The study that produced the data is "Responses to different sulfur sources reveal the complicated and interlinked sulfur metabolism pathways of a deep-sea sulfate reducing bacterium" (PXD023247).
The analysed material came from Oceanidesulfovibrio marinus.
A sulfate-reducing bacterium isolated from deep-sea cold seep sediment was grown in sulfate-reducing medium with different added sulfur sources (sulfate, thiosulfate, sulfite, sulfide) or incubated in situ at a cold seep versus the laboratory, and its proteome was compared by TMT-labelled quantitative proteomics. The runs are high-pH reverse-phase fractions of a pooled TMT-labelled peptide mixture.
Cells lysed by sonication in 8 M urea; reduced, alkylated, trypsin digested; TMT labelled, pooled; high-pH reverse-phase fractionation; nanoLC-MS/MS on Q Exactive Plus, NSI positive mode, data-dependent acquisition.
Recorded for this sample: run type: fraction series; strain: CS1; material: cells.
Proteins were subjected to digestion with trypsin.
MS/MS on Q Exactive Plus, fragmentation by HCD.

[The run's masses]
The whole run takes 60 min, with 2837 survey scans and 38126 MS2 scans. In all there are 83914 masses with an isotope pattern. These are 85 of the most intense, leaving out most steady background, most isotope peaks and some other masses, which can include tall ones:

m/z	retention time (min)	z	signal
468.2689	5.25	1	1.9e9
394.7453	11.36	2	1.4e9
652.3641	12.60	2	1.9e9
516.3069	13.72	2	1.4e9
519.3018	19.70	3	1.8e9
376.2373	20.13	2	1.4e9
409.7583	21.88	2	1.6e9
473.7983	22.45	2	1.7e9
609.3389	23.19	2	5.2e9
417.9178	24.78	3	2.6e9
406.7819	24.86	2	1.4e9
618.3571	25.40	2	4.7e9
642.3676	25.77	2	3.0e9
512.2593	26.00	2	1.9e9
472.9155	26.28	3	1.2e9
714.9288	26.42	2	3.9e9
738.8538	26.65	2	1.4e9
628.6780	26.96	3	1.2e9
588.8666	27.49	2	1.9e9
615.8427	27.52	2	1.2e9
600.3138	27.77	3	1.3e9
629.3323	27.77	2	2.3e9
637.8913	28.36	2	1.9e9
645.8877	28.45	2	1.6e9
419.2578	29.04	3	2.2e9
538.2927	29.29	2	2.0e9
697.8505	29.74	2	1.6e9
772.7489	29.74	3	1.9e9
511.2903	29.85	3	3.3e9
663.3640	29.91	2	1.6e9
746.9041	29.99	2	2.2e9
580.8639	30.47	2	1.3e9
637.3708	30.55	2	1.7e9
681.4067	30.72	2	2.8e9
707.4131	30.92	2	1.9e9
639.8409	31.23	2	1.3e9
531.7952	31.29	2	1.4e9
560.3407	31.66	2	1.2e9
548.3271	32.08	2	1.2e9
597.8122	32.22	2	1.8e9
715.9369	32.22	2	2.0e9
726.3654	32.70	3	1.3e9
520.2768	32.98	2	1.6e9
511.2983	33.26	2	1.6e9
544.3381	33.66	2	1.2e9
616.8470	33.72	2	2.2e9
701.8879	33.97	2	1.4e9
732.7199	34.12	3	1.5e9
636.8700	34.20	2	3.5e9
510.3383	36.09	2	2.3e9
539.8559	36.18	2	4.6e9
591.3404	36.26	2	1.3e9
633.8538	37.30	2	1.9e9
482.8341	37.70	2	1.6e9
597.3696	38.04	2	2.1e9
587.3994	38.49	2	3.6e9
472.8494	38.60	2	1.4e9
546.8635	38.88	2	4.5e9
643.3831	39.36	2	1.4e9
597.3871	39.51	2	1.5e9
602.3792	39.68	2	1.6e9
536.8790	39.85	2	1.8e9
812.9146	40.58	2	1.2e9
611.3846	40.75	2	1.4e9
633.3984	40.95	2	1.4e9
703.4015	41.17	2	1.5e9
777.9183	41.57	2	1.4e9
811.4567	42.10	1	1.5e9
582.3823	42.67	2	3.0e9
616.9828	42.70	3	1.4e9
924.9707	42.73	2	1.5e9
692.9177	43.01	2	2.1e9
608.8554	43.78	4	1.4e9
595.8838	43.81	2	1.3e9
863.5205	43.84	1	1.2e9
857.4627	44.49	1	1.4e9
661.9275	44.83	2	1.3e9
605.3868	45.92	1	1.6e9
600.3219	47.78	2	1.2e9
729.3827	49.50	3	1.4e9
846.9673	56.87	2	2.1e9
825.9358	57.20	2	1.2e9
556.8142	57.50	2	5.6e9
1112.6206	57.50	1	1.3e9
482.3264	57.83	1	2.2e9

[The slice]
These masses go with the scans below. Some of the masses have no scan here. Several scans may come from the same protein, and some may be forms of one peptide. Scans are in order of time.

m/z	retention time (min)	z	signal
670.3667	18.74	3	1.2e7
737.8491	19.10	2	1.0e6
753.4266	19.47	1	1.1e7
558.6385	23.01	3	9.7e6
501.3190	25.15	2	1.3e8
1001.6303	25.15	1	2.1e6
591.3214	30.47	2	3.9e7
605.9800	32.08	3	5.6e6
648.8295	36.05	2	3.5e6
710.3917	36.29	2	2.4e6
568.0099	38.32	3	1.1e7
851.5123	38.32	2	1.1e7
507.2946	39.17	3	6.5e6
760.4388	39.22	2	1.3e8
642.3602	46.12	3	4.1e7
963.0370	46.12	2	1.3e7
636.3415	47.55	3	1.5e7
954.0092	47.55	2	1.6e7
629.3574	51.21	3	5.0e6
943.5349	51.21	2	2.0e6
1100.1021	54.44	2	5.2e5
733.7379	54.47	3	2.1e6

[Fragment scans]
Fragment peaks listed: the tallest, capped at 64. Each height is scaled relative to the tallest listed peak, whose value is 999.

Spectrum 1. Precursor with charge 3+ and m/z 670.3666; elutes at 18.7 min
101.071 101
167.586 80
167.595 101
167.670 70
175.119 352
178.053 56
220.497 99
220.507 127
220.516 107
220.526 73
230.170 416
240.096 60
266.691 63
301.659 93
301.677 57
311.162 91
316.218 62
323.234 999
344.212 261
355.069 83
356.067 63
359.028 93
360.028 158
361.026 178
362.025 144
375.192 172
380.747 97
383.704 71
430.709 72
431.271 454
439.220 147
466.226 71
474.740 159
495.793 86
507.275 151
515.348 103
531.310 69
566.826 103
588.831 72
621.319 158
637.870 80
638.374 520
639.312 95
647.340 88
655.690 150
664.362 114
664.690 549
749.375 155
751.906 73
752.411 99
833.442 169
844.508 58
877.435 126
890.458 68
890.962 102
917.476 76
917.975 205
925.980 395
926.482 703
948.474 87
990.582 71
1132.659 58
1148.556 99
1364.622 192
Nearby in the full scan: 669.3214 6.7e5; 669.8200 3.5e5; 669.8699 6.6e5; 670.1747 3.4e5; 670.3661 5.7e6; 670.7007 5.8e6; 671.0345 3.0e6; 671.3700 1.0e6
Proposed peptide: [TMT6plex]-NYNQQAAETDLK[TMT6plex]R
Match probability: 99%
From: Hydantoinase/oxoprolinase family protein (DQK91_07340, A0A6P1ZMB1)
Peak assignments:
175.12 → y1
266.69 → y2^2
323.23 → y3^2
380.75 → y4^2
431.27 → y5^2
990.58 → y6
495.79 → y6^2
531.31 → y7^2
1132.66 → y8
566.83 → y8^2
751.91 → y11^2
833.44 → y12^2
344.21 → b1
507.28 → b2
621.32 → b3
749.38 → b4
877.44 → b5
948.47 → b6
1148.56 → b8
1364.62 → b10
917.98 → b12^2
515.35 → y2-NH3
844.51 → y5-NH3
316.22 → a1
664.36 → precursor-H2O^3
664.69 → precursor-NH3^3
101.07 → immonium Q
230.17 → tag ion
752.41 → y11^2+i

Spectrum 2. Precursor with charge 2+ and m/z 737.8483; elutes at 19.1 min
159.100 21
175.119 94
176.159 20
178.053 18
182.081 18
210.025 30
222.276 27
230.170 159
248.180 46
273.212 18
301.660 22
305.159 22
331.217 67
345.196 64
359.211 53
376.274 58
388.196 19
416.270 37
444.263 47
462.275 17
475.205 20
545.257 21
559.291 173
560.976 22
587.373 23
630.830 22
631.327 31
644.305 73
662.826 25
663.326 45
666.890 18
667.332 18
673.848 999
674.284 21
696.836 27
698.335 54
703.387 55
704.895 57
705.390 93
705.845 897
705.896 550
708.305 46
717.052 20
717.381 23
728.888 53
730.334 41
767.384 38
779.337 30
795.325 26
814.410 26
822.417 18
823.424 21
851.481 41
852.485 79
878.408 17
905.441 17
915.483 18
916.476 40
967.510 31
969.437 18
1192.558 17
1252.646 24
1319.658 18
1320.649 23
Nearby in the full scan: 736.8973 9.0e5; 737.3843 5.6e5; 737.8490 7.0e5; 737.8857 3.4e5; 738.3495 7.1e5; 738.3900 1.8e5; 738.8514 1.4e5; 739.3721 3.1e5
Proposed peptide: [TMT6plex]-EM[Oxidation]SDAVQM[Oxidation]FR
Match probability: 90%
From: Hydantoinase/oxoprolinase family protein (DQK91_07340, A0A6P1ZMB1)
Peak assignments:
175.12 → y1
767.38 → y6
969.44 → y8
359.21 → b1
708.31 → b4
779.34 → b5
878.41 → b6
305.16 → y2-NH3
703.39 → y6-CH4SO
905.44 → y8-CH4SO
644.31 → b4-CH4SO
814.41 → b6-CH4SO
331.22 → a1
705.85 → precursor-CH4SO^2
230.17 → tag ion

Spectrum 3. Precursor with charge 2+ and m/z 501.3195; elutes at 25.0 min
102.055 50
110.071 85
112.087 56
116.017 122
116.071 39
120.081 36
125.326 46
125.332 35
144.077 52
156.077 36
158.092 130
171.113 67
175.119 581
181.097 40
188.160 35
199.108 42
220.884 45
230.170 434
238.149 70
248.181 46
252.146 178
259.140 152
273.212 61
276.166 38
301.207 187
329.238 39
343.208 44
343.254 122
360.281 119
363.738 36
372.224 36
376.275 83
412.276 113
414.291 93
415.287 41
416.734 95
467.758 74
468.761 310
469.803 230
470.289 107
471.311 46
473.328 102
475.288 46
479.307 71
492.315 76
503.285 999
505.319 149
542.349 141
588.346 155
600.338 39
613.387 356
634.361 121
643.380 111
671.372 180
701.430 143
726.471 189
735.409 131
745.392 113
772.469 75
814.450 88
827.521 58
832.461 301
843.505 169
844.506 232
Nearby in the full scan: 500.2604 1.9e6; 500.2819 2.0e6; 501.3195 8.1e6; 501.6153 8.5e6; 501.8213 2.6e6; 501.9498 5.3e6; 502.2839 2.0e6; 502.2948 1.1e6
Proposed peptide: [TMT6plex]-AIGAALTR
Match probability: 99%
From: Hydantoinase/oxoprolinase family protein (DQK91_07340, A0A6P1ZMB1)
Peak assignments:
175.12 → y1
276.17 → y2
588.35 → y6
701.43 → y7
301.21 → b1
414.29 → b2
471.31 → b3
542.35 → b4
613.39 → b5
726.47 → b6
827.52 → b7
158.09 → y1-NH3
259.14 → y2-NH3
372.22 → y3-NH3
273.21 → a1
492.32 → precursor-H2O^2
112.09 → immonium R-NH3
230.17 → tag ion

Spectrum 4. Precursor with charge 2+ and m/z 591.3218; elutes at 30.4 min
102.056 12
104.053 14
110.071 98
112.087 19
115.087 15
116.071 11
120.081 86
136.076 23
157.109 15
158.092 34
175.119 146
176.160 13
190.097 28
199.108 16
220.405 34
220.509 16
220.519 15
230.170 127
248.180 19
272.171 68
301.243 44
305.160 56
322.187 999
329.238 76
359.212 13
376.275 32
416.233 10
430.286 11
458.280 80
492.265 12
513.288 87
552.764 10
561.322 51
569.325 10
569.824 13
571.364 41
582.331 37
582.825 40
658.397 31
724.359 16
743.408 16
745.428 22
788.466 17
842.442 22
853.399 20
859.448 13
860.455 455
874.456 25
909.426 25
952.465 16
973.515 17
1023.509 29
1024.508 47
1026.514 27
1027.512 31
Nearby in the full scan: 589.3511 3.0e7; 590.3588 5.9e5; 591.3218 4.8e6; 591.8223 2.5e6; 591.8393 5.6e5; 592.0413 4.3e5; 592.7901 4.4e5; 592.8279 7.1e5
Proposed peptide: [TMT6plex]-VELSSDFR
Match probability: 99%
From: Sigma-54-dependent Fis family transcriptional regulator (DQK91_17875, A0A6P1ZBT4)
Peak assignments:
175.12 → y1
322.19 → y2
724.36 → y6
853.40 → y7
329.24 → b1
458.28 → b2
571.36 → b3
658.40 → b4
745.43 → b5
860.46 → b6
157.11 → y1-H2O
158.09 → y1-NH3
305.16 → y2-NH3
842.44 → b6-H2O
301.24 → a1
430.29 → a2
102.06 → immonium E
112.09 → immonium R-NH3
120.08 → immonium F
230.17 → tag ion

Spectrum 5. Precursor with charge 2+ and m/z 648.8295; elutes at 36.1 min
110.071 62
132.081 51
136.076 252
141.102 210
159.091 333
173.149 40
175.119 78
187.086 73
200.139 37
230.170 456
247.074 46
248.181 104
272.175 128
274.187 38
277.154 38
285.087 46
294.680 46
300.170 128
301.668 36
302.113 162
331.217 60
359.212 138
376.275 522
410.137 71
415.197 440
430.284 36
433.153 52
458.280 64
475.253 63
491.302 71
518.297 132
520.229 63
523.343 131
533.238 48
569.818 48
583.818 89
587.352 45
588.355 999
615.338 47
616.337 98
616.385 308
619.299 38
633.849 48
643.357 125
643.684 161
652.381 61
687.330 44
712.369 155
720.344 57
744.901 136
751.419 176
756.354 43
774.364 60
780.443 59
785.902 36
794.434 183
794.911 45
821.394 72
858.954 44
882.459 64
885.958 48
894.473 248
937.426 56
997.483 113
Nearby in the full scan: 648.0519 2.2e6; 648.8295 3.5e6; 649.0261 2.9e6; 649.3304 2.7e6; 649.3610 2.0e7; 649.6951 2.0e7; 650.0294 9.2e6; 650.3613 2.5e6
Proposed peptide: LWDMYPDK[TMT6plex]
Match probability: 99%
From: Hydantoinase/oxoprolinase family protein (DQK91_07340, A0A6P1ZMB1)
Peak assignments:
376.28 → y1
491.30 → y2
588.36 → y3
751.42 → y4
882.46 → y5
997.48 → y6
300.17 → b2
415.20 → b3
272.18 → a2
247.07 → internal DM
302.11 → internal WD
410.14 → internal DMY
433.15 → internal WDM
136.08 → immonium Y
159.09 → immonium W
230.17 → tag ion

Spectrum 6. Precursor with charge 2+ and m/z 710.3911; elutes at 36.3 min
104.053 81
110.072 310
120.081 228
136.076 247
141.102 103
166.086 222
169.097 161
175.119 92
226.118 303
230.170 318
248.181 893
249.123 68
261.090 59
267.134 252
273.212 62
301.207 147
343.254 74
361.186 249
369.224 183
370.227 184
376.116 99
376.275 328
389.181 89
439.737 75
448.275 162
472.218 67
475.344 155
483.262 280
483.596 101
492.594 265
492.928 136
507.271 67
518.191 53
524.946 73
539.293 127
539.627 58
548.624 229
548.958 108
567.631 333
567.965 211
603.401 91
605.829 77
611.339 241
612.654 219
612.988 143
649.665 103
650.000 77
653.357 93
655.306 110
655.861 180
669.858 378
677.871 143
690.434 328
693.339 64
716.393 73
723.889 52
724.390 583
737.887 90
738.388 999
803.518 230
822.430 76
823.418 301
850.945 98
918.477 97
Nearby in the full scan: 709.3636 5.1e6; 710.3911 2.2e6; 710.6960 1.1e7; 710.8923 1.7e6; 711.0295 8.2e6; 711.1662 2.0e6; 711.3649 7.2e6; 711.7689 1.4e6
Proposed peptide: AAMEDVLSQVK[TMT6plex]
Match probability: 90%
From: Hydantoinase/oxoprolinase family protein (DQK91_07340, A0A6P1ZMB1)
Peak assignments:
376.28 → y1
475.34 → y2
603.40 → y3
690.43 → y4
803.52 → y5
518.19 → b5
104.05 → immonium M
230.17 → tag ion

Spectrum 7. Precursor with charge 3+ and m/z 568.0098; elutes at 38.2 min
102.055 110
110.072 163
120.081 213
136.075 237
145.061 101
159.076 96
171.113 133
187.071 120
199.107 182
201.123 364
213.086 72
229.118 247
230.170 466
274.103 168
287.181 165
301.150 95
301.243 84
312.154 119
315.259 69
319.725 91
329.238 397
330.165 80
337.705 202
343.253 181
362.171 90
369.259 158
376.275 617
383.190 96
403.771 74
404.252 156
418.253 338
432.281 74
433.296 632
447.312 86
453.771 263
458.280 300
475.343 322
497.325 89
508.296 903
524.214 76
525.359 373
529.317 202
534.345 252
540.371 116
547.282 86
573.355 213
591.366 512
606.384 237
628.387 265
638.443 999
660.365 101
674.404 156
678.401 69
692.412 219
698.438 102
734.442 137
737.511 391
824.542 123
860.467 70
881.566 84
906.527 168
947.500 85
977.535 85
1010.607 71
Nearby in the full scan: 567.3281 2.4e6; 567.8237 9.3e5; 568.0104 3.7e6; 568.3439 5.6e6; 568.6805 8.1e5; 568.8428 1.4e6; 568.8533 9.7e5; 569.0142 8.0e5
Proposed peptide: [TMT6plex]-VPVLVSGETGTGK[TMT6plex]
Match probability: 99%
From: Sigma-54-dependent Fis family transcriptional regulator (DQK91_17875, A0A6P1ZBT4)
Peak assignments:
376.28 → y1
433.30 → y2
534.35 → y3
591.37 → y4
692.41 → y5
329.24 → b1
525.36 → b3
638.44 → b4
737.51 → b5
824.54 → b6
881.57 → b7
1010.61 → b8
573.36 → y4-H2O
287.18 → y4-H2O^2
674.40 → y5-H2O
337.71 → y5-H2O^2
860.47 → y7-H2O
947.50 → y8-H2O
301.24 → a1
145.06 → internal SG
159.08 → internal TG
187.07 → internal GE
274.10 → internal SGE
102.06 → immonium E
230.17 → tag ion

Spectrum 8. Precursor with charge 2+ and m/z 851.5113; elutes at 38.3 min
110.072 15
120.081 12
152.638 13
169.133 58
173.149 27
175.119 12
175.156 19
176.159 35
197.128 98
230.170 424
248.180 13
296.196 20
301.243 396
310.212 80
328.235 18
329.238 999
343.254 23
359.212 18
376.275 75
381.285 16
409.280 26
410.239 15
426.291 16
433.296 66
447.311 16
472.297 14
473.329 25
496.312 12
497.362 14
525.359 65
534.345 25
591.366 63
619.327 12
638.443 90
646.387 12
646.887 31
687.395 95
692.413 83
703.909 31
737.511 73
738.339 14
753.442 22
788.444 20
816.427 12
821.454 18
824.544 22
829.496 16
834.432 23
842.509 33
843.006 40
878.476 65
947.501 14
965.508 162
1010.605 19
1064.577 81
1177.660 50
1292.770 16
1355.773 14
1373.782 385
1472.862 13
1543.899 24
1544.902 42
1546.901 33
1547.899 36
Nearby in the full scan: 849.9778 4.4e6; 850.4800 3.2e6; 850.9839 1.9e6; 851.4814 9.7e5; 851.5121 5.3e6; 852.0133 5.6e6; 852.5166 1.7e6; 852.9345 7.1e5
The same neutral mass as scan 7, at another charge and at about the same time. Shared peaks include that scan's b5, b6, b8, y1, y2, y3, y4 and y5.
Proposed peptide: [TMT6plex]-VPVLVSGETGTGK[TMT6plex]
Match probability: 99%
From: Sigma-54-dependent Fis family transcriptional regulator (DQK91_17875, A0A6P1ZBT4)
Peak assignments:
376.28 → y1
433.30 → y2
534.35 → y3
591.37 → y4
692.41 → y5
821.45 → y6
878.48 → y7
965.51 → y8
1064.58 → y9
1177.66 → y10
1373.78 → y12
687.40 → y12^2
329.24 → b1
426.29 → b2
525.36 → b3
638.44 → b4
737.51 → b5
824.54 → b6
1010.61 → b8
947.50 → y8-H2O
1355.77 → y12-H2O
301.24 → a1
497.36 → a3
842.51 → precursor-H2O^2
169.13 → internal PV-CO
197.13 → internal PV
310.21 → internal PVL
409.28 → internal PVLV
496.31 → internal PVLVS
230.17 → tag ion
843.01 → precursor-H2O^2+i

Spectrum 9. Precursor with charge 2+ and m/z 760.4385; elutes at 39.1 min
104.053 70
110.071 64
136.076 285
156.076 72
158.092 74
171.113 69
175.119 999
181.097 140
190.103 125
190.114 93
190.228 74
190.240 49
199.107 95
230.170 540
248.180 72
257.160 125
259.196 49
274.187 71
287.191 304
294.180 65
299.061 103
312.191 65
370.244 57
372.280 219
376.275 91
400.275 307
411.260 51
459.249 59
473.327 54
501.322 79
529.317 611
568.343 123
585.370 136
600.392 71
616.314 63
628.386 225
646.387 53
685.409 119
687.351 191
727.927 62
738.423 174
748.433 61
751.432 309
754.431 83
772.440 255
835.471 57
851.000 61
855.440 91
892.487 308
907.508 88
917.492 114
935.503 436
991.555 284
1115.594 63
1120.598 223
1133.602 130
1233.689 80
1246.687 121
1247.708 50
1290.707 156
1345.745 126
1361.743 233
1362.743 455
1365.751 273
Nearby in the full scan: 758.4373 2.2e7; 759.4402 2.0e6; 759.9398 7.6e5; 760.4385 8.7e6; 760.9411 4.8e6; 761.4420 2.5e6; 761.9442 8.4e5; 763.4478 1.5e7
Proposed peptide: [TMT6plex]-GIEVGSYPTLVR
Match probability: 99%
From: Hydantoinase/oxoprolinase family protein (DQK91_07340, A0A6P1ZMB1)
Peak assignments:
175.12 → y1
274.19 → y2
585.37 → y5
748.43 → y6
835.47 → y7
892.49 → y8
991.56 → y9
1120.60 → y10
1233.69 → y11
287.19 → b1
400.28 → b2
529.32 → b3
628.39 → b4
685.41 → b5
772.44 → b6
935.50 → b7
1133.60 → b9
1246.69 → b10
1345.75 → b11
158.09 → y1-NH3
257.16 → y2-NH3
370.24 → y3-NH3
568.34 → y5-NH3
754.43 → b6-H2O
917.49 → b7-H2O
1115.59 → b9-H2O
259.20 → a1
372.28 → a2
501.32 → a3
600.39 → a4
907.51 → a7
751.43 → precursor-H2O^2
171.11 → internal PT-CO
181.10 → internal PT-H2O
199.11 → internal PT
294.18 → internal PTL-H2O
312.19 → internal PTL
411.26 → internal PTLV
136.08 → immonium Y
230.17 → tag ion

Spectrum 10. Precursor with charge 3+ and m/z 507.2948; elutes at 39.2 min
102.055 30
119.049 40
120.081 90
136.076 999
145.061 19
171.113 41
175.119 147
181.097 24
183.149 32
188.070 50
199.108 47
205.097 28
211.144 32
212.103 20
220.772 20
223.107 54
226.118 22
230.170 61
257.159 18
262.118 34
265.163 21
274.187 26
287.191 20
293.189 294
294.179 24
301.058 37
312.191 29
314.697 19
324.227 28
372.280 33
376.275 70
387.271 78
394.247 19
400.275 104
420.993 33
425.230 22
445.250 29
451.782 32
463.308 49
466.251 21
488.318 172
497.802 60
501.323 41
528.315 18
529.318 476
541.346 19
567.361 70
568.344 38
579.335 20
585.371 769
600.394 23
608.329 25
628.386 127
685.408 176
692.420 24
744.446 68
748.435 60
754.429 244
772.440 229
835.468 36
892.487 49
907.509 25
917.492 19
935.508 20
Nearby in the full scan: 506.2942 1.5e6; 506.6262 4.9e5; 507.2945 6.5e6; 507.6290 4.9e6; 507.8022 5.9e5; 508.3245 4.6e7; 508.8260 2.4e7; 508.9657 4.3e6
Same neutral mass as scan 9, in a different charge state and at about the same time. Recurring here: scan 9's b6, b7, y1, y2, y5, y6, y7 and y8.
Proposed peptide: [TMT6plex]-GIEVGSYPTLVR
Match probability: 99%
From: Hydantoinase/oxoprolinase family protein (DQK91_07340, A0A6P1ZMB1)
Peak assignments:
175.12 → y1
274.19 → y2
387.27 → y3
488.32 → y4
585.37 → y5
293.19 → y5^2
748.44 → y6
835.47 → y7
892.49 → y8
287.19 → b1
400.28 → b2
529.32 → b3
628.39 → b4
685.41 → b5
772.44 → b6
935.51 → b7
257.16 → y2-NH3
567.36 → y5-H2O
568.34 → y5-NH3
754.43 → b6-H2O
917.49 → b7-H2O
372.28 → a2
501.32 → a3
600.39 → a4
744.45 → a6
907.51 → a7
145.06 → internal GS
171.11 → internal PT-CO
181.10 → internal PT-H2O
199.11 → internal PT
294.18 → internal PTL-H2O
312.19 → internal PTL
102.06 → immonium E
136.08 → immonium Y
230.17 → tag ion

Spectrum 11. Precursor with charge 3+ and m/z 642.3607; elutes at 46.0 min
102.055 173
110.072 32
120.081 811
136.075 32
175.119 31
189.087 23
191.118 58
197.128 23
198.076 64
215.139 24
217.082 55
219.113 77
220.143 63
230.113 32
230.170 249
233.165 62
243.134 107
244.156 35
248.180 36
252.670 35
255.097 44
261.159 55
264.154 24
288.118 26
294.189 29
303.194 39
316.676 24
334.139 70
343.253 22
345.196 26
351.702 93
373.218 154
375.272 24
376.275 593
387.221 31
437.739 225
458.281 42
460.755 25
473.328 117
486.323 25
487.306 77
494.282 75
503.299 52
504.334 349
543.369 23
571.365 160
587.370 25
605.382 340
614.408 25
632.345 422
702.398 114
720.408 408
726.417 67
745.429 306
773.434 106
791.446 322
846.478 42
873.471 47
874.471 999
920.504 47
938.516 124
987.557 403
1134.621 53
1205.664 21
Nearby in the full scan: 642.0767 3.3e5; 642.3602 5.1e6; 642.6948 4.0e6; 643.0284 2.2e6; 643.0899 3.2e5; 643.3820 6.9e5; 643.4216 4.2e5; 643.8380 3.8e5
Proposed peptide: [TMT6plex]-TTAELELFADTQK[TMT6plex]
Match probability: 99%
From: Hydantoinase/oxoprolinase family protein (DQK91_07340, A0A6P1ZMB1)
Peak assignments:
376.28 → y1
504.33 → y2
252.67 → y2^2
605.38 → y3
303.19 → y3^2
720.41 → y4
791.45 → y5
938.52 → y6
503.30 → b3
632.35 → b4
745.43 → b5
874.47 → b6
987.56 → b7
1134.62 → b8
1205.66 → b9
486.32 → y2-H2O
487.31 → y2-NH3
244.16 → y2-NH3^2
587.37 → y3-H2O
294.19 → y3-H2O^2
702.40 → y4-H2O
351.70 → y4-H2O^2
773.43 → y5-H2O
387.22 → y5-H2O^2
920.50 → y6-H2O
460.76 → y6-H2O^2
846.48 → a6
189.09 → internal DT-CO
191.12 → internal FA-CO
215.14 → internal EL-CO
217.08 → internal DT
219.11 → internal FA
230.11 → internal TQ
233.17 → internal LF-CO
243.13 → internal EL
261.16 → internal LF
288.12 → internal ADT
334.14 → internal FAD
102.06 → immonium E
120.08 → immonium F
230.17 → tag ion

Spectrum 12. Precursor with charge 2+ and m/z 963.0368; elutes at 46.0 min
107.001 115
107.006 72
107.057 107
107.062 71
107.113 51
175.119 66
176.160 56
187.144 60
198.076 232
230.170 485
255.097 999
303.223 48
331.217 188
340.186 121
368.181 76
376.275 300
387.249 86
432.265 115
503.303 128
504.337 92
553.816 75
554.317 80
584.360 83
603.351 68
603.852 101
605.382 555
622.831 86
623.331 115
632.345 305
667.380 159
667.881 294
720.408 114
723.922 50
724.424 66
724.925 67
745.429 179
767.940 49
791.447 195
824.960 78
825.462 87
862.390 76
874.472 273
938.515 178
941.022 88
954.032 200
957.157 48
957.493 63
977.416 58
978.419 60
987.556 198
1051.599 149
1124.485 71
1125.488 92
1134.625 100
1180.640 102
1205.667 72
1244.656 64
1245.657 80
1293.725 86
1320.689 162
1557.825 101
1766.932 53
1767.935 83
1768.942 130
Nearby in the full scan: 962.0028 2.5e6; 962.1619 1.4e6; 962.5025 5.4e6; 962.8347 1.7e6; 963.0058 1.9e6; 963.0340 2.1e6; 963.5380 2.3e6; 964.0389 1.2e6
The same neutral mass as scan 11, at another charge and at about the same time. Recurring here: scan 11's b8, b9, y1, y2, y3, y4, y5 and y6.
Proposed peptide: [TMT6plex]-TTAELELFADTQK[TMT6plex]
Match probability: 99%
From: Hydantoinase/oxoprolinase family protein (DQK91_07340, A0A6P1ZMB1)
Peak assignments:
376.28 → y1
504.34 → y2
605.38 → y3
720.41 → y4
791.45 → y5
938.52 → y6
1051.60 → y7
1180.64 → y8
1293.73 → y9
331.22 → b1
432.27 → b2
503.30 → b3
632.35 → b4
745.43 → b5
874.47 → b6
987.56 → b7
1134.63 → b8
1205.67 → b9
1320.69 → b10
303.22 → a1
954.03 → precursor-H2O^2
230.17 → tag ion

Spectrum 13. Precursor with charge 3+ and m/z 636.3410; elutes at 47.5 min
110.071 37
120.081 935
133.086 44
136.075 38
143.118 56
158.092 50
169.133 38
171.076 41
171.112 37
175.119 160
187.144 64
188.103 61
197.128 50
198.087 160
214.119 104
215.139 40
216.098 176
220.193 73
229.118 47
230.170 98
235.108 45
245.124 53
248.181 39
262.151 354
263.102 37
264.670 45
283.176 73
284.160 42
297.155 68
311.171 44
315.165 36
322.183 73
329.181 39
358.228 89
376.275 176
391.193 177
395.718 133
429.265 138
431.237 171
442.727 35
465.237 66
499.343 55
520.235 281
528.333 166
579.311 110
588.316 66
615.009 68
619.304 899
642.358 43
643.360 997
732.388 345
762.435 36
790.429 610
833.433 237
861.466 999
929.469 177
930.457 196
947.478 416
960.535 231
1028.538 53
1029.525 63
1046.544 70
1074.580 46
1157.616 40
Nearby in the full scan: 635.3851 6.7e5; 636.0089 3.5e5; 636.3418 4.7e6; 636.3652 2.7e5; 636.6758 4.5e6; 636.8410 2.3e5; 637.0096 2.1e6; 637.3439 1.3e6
Proposed peptide: [TMT6plex]-QAVDFAVNTIVEESR
Match probability: 99%
From: Hydantoinase/oxoprolinase family protein (DQK91_07340, A0A6P1ZMB1)
Peak assignments:
175.12 → y1
262.15 → y2
391.19 → y3
520.24 → y4
619.30 → y5
732.39 → y6
833.43 → y7
947.48 → y8
1046.54 → y9
358.23 → b1
429.27 → b2
528.33 → b3
643.36 → b4
790.43 → b5
861.47 → b6
960.54 → b7
1074.58 → b8
158.09 → y1-NH3
245.12 → y2-NH3
929.47 → y8-H2O
930.46 → y8-NH3
465.24 → y8-H2O^2
1028.54 → y9-H2O
1029.53 → y9-NH3
1157.62 → b9-H2O
762.44 → a5
143.12 → internal AV-CO
171.11 → internal AV
187.14 → internal TI-CO
188.10 → internal NT-CO
197.13 → internal TI-H2O
198.09 → internal NT-H2O
214.12 → internal VN
215.14 → internal TI
216.10 → internal NT
229.12 → internal VE
235.11 → internal DF-CO
263.10 → internal DF
297.16 → internal VNT-H2O
311.17 → internal NTI-H2O
315.17 → internal VNT
329.18 → internal NTI
120.08 → immonium F
230.17 → tag ion

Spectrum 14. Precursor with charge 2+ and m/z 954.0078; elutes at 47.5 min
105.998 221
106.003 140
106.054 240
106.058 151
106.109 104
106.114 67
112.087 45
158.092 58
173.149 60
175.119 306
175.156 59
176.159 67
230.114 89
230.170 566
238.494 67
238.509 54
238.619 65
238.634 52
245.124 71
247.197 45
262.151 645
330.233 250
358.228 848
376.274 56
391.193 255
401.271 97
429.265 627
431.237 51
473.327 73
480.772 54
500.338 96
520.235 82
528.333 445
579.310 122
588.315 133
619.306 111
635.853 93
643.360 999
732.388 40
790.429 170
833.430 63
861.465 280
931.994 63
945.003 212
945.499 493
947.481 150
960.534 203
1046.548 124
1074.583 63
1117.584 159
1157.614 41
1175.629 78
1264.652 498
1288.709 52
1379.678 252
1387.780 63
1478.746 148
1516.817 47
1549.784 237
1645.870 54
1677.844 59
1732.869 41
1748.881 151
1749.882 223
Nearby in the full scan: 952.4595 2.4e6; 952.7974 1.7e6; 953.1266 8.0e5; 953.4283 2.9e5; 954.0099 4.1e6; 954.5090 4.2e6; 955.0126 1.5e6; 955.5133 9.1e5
The same neutral mass as scan 13, in a different charge state and at about the same time. Shared peaks include that scan's y2, y3, y4, y5, y6, y7, y8 and y9.
Proposed peptide: [TMT6plex]-QAVDFAVNTIVEESR
Match probability: 99%
From: Hydantoinase/oxoprolinase family protein (DQK91_07340, A0A6P1ZMB1)
Peak assignments:
175.12 → y1
262.15 → y2
391.19 → y3
520.24 → y4
619.31 → y5
732.39 → y6
833.43 → y7
947.48 → y8
1046.55 → y9
1117.58 → y10
1264.65 → y11
1379.68 → y12
1478.75 → y13
1549.78 → y14
358.23 → b1
429.27 → b2
528.33 → b3
643.36 → b4
790.43 → b5
861.47 → b6
960.53 → b7
1074.58 → b8
1175.63 → b9
1288.71 → b10
1387.78 → b11
1516.82 → b12
1645.87 → b13
158.09 → y1-NH3
245.12 → y2-NH3
1157.61 → b9-H2O
330.23 → a1
401.27 → a2
500.34 → a3
945.00 → precursor-H2O^2
945.50 → precursor-NH3^2
112.09 → immonium R-NH3
230.17 → tag ion

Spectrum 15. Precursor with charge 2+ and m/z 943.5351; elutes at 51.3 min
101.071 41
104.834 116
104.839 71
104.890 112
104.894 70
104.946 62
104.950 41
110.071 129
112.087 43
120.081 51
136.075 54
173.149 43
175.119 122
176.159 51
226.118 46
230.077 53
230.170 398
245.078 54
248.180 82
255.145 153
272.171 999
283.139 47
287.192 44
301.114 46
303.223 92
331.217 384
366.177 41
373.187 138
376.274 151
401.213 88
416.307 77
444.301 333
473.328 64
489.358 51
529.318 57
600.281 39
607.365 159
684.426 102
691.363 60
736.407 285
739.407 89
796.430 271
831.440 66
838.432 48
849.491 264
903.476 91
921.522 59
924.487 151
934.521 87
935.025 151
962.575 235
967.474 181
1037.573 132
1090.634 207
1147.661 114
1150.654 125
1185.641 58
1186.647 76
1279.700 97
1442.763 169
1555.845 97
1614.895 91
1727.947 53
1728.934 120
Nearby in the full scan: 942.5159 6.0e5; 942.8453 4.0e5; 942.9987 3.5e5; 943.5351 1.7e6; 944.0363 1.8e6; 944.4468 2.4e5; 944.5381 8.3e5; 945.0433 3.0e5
Proposed peptide: [TMT6plex]-TIYELLQGPQIEPR
Match probability: 99%
From: Hydantoinase/oxoprolinase family protein (DQK91_07340, A0A6P1ZMB1)
Peak assignments:
175.12 → y1
272.17 → y2
401.21 → y3
739.41 → y6
796.43 → y7
924.49 → y8
1037.57 → y9
1150.65 → y10
1279.70 → y11
1442.76 → y12
1555.85 → y13
331.22 → b1
444.30 → b2
607.37 → b3
736.41 → b4
849.49 → b5
962.58 → b6
1090.63 → b7
1147.66 → b8
1614.90 → b12
255.15 → y2-NH3
303.22 → a1
416.31 → a2
934.52 → precursor-H2O^2
935.03 → precursor-NH3^2
226.12 → internal PQ
283.14 → internal QGP
101.07 → immonium Q
112.09 → immonium R-NH3
136.08 → immonium Y
230.17 → tag ion

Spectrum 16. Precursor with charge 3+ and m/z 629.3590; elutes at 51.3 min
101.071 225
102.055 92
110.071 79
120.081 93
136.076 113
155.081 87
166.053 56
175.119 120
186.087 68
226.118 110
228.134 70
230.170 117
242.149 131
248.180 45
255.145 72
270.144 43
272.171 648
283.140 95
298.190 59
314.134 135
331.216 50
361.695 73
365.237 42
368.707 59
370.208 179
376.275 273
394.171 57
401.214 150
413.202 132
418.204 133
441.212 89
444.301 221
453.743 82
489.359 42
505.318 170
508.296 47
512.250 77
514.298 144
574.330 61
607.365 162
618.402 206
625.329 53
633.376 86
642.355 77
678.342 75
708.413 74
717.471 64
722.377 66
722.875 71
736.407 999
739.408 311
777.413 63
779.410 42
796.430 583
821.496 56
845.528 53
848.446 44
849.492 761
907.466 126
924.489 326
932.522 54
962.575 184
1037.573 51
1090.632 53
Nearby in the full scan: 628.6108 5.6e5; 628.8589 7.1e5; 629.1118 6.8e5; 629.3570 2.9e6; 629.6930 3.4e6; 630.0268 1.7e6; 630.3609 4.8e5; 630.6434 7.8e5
Same neutral mass as scan 15, at another charge and at about the same time. The peaks in common include scan 15's b7, y1, y2, y3, y6, y7, y8 and y9.
Proposed peptide: [TMT6plex]-TIYELLQGPQIEPR
Match probability: 99%
From: Hydantoinase/oxoprolinase family protein (DQK91_07340, A0A6P1ZMB1)
Peak assignments:
175.12 → y1
272.17 → y2
401.21 → y3
514.30 → y4
642.36 → y5
739.41 → y6
370.21 → y6^2
796.43 → y7
924.49 → y8
1037.57 → y9
331.22 → b1
444.30 → b2
607.37 → b3
736.41 → b4
849.49 → b5
962.58 → b6
1090.63 → b7
255.15 → y2-NH3
625.33 → y5-NH3
722.38 → y6-NH3
361.70 → y6-NH3^2
779.41 → y7-NH3
907.47 → y8-NH3
453.74 → y8-H2O^2
708.41 → a4
821.50 → a5
155.08 → internal GP
186.09 → internal QG
226.12 → internal PQ
242.15 → internal LQ
283.14 → internal QGP
101.07 → immonium Q
102.06 → immonium E
136.08 → immonium Y
230.17 → tag ion

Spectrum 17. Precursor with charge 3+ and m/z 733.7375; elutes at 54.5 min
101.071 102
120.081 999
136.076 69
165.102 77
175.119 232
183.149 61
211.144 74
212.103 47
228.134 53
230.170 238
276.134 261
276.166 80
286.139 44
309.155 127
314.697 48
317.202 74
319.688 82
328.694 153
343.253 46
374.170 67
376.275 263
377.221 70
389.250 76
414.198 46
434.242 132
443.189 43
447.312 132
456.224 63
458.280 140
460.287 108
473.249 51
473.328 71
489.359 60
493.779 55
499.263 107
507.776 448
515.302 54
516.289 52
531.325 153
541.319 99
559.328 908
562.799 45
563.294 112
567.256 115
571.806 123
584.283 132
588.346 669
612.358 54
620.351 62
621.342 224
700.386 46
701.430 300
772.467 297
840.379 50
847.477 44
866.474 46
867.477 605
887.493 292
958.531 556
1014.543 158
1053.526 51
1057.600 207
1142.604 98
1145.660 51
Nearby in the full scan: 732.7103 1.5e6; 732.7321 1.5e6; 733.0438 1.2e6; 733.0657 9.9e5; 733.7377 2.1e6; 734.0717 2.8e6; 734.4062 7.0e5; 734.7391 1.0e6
Against scan 3, the neutral mass is about 1197.57 Da heavier. Recurring here: scan 3's y1, y2, y6 and y7.
Proposed peptide: [TMT6plex]-VETPPNFQVAN[Deamidated]AIGAALTR
Match probability: 99%
From: Hydantoinase/oxoprolinase family protein (DQK91_07340, A0A6P1ZMB1)
Peak assignments:
175.12 → y1
276.17 → y2
389.25 → y3
460.29 → y4
531.33 → y5
588.35 → y6
701.43 → y7
772.47 → y8
887.49 → y9
958.53 → y10
1057.60 → y11
458.28 → b2
559.33 → b3
867.48 → b6
1014.54 → b7
1142.60 → b8
541.32 → b3-H2O
212.10 → internal PN
228.13 → internal QV
276.13 → internal FQ
286.14 → internal VAN[Deamidated]
309.16 → internal PPN
414.20 → internal QVAN[Deamidated]
456.22 → internal PPNF
584.28 → internal PPNFQ
101.07 → immonium Q
120.08 → immonium F
230.17 → tag ion

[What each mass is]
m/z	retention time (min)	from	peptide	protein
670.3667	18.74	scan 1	[TMT6plex]-NYNQQAAETDLK[TMT6plex]R	Hydantoinase/oxoprolinase family protein (A0A6P1ZMB1)
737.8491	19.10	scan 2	[TMT6plex]-EM[Oxidation]SDAVQM[Oxidation]FR	Hydantoinase/oxoprolinase family protein (A0A6P1ZMB1)
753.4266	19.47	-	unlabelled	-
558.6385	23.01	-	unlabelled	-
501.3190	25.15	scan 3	[TMT6plex]-AIGAALTR	Hydantoinase/oxoprolinase family protein (A0A6P1ZMB1)
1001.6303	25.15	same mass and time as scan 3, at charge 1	[TMT6plex]-AIGAALTR	Hydantoinase/oxoprolinase family protein (A0A6P1ZMB1)
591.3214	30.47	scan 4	[TMT6plex]-VELSSDFR	Sigma-54-dependent Fis family transcriptional regulator (A0A6P1ZBT4)
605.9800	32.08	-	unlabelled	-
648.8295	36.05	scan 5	LWDMYPDK[TMT6plex]	Hydantoinase/oxoprolinase family protein (A0A6P1ZMB1)
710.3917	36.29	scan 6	AAMEDVLSQVK[TMT6plex]	Hydantoinase/oxoprolinase family protein (A0A6P1ZMB1)
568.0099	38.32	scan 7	[TMT6plex]-VPVLVSGETGTGK[TMT6plex]	Sigma-54-dependent Fis family transcriptional regulator (A0A6P1ZBT4)
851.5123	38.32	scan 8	[TMT6plex]-VPVLVSGETGTGK[TMT6plex]	Sigma-54-dependent Fis family transcriptional regulator (A0A6P1ZBT4)
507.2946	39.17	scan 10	[TMT6plex]-GIEVGSYPTLVR	Hydantoinase/oxoprolinase family protein (A0A6P1ZMB1)
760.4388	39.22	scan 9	[TMT6plex]-GIEVGSYPTLVR	Hydantoinase/oxoprolinase family protein (A0A6P1ZMB1)
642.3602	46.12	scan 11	[TMT6plex]-TTAELELFADTQK[TMT6plex]	Hydantoinase/oxoprolinase family protein (A0A6P1ZMB1)
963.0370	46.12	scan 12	[TMT6plex]-TTAELELFADTQK[TMT6plex]	Hydantoinase/oxoprolinase family protein (A0A6P1ZMB1)
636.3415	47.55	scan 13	[TMT6plex]-QAVDFAVNTIVEESR	Hydantoinase/oxoprolinase family protein (A0A6P1ZMB1)
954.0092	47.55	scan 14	[TMT6plex]-QAVDFAVNTIVEESR	Hydantoinase/oxoprolinase family protein (A0A6P1ZMB1)
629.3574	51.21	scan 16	[TMT6plex]-TIYELLQGPQIEPR	Hydantoinase/oxoprolinase family protein (A0A6P1ZMB1)
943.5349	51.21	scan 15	[TMT6plex]-TIYELLQGPQIEPR	Hydantoinase/oxoprolinase family protein (A0A6P1ZMB1)
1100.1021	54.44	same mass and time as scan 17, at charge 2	[TMT6plex]-VETPPNFQVAN[Deamidated]AIGAALTR	Hydantoinase/oxoprolinase family protein (A0A6P1ZMB1)
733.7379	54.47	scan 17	[TMT6plex]-VETPPNFQVAN[Deamidated]AIGAALTR	Hydantoinase/oxoprolinase family protein (A0A6P1ZMB1)

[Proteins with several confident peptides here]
- Scans 1, 2, 3, 5, 6, 9, 10, 11, 12, 13, 14, 15, 16 and 17: 10 peptides of Hydantoinase/oxoprolinase family protein (DQK91_07340, A0A6P1ZMB1). These scans cover residues 41-51, 119-128, 282-293, 364-371, 375-389, 402-415, 439-470 and 487-499 of its 553 residues.
- Scans 4, 7 and 8: 2 peptides of Sigma-54-dependent Fis family transcriptional regulator (DQK91_17875, A0A6P1ZBT4). These scans cover residues 158-170 and 264-271 of its 473 residues.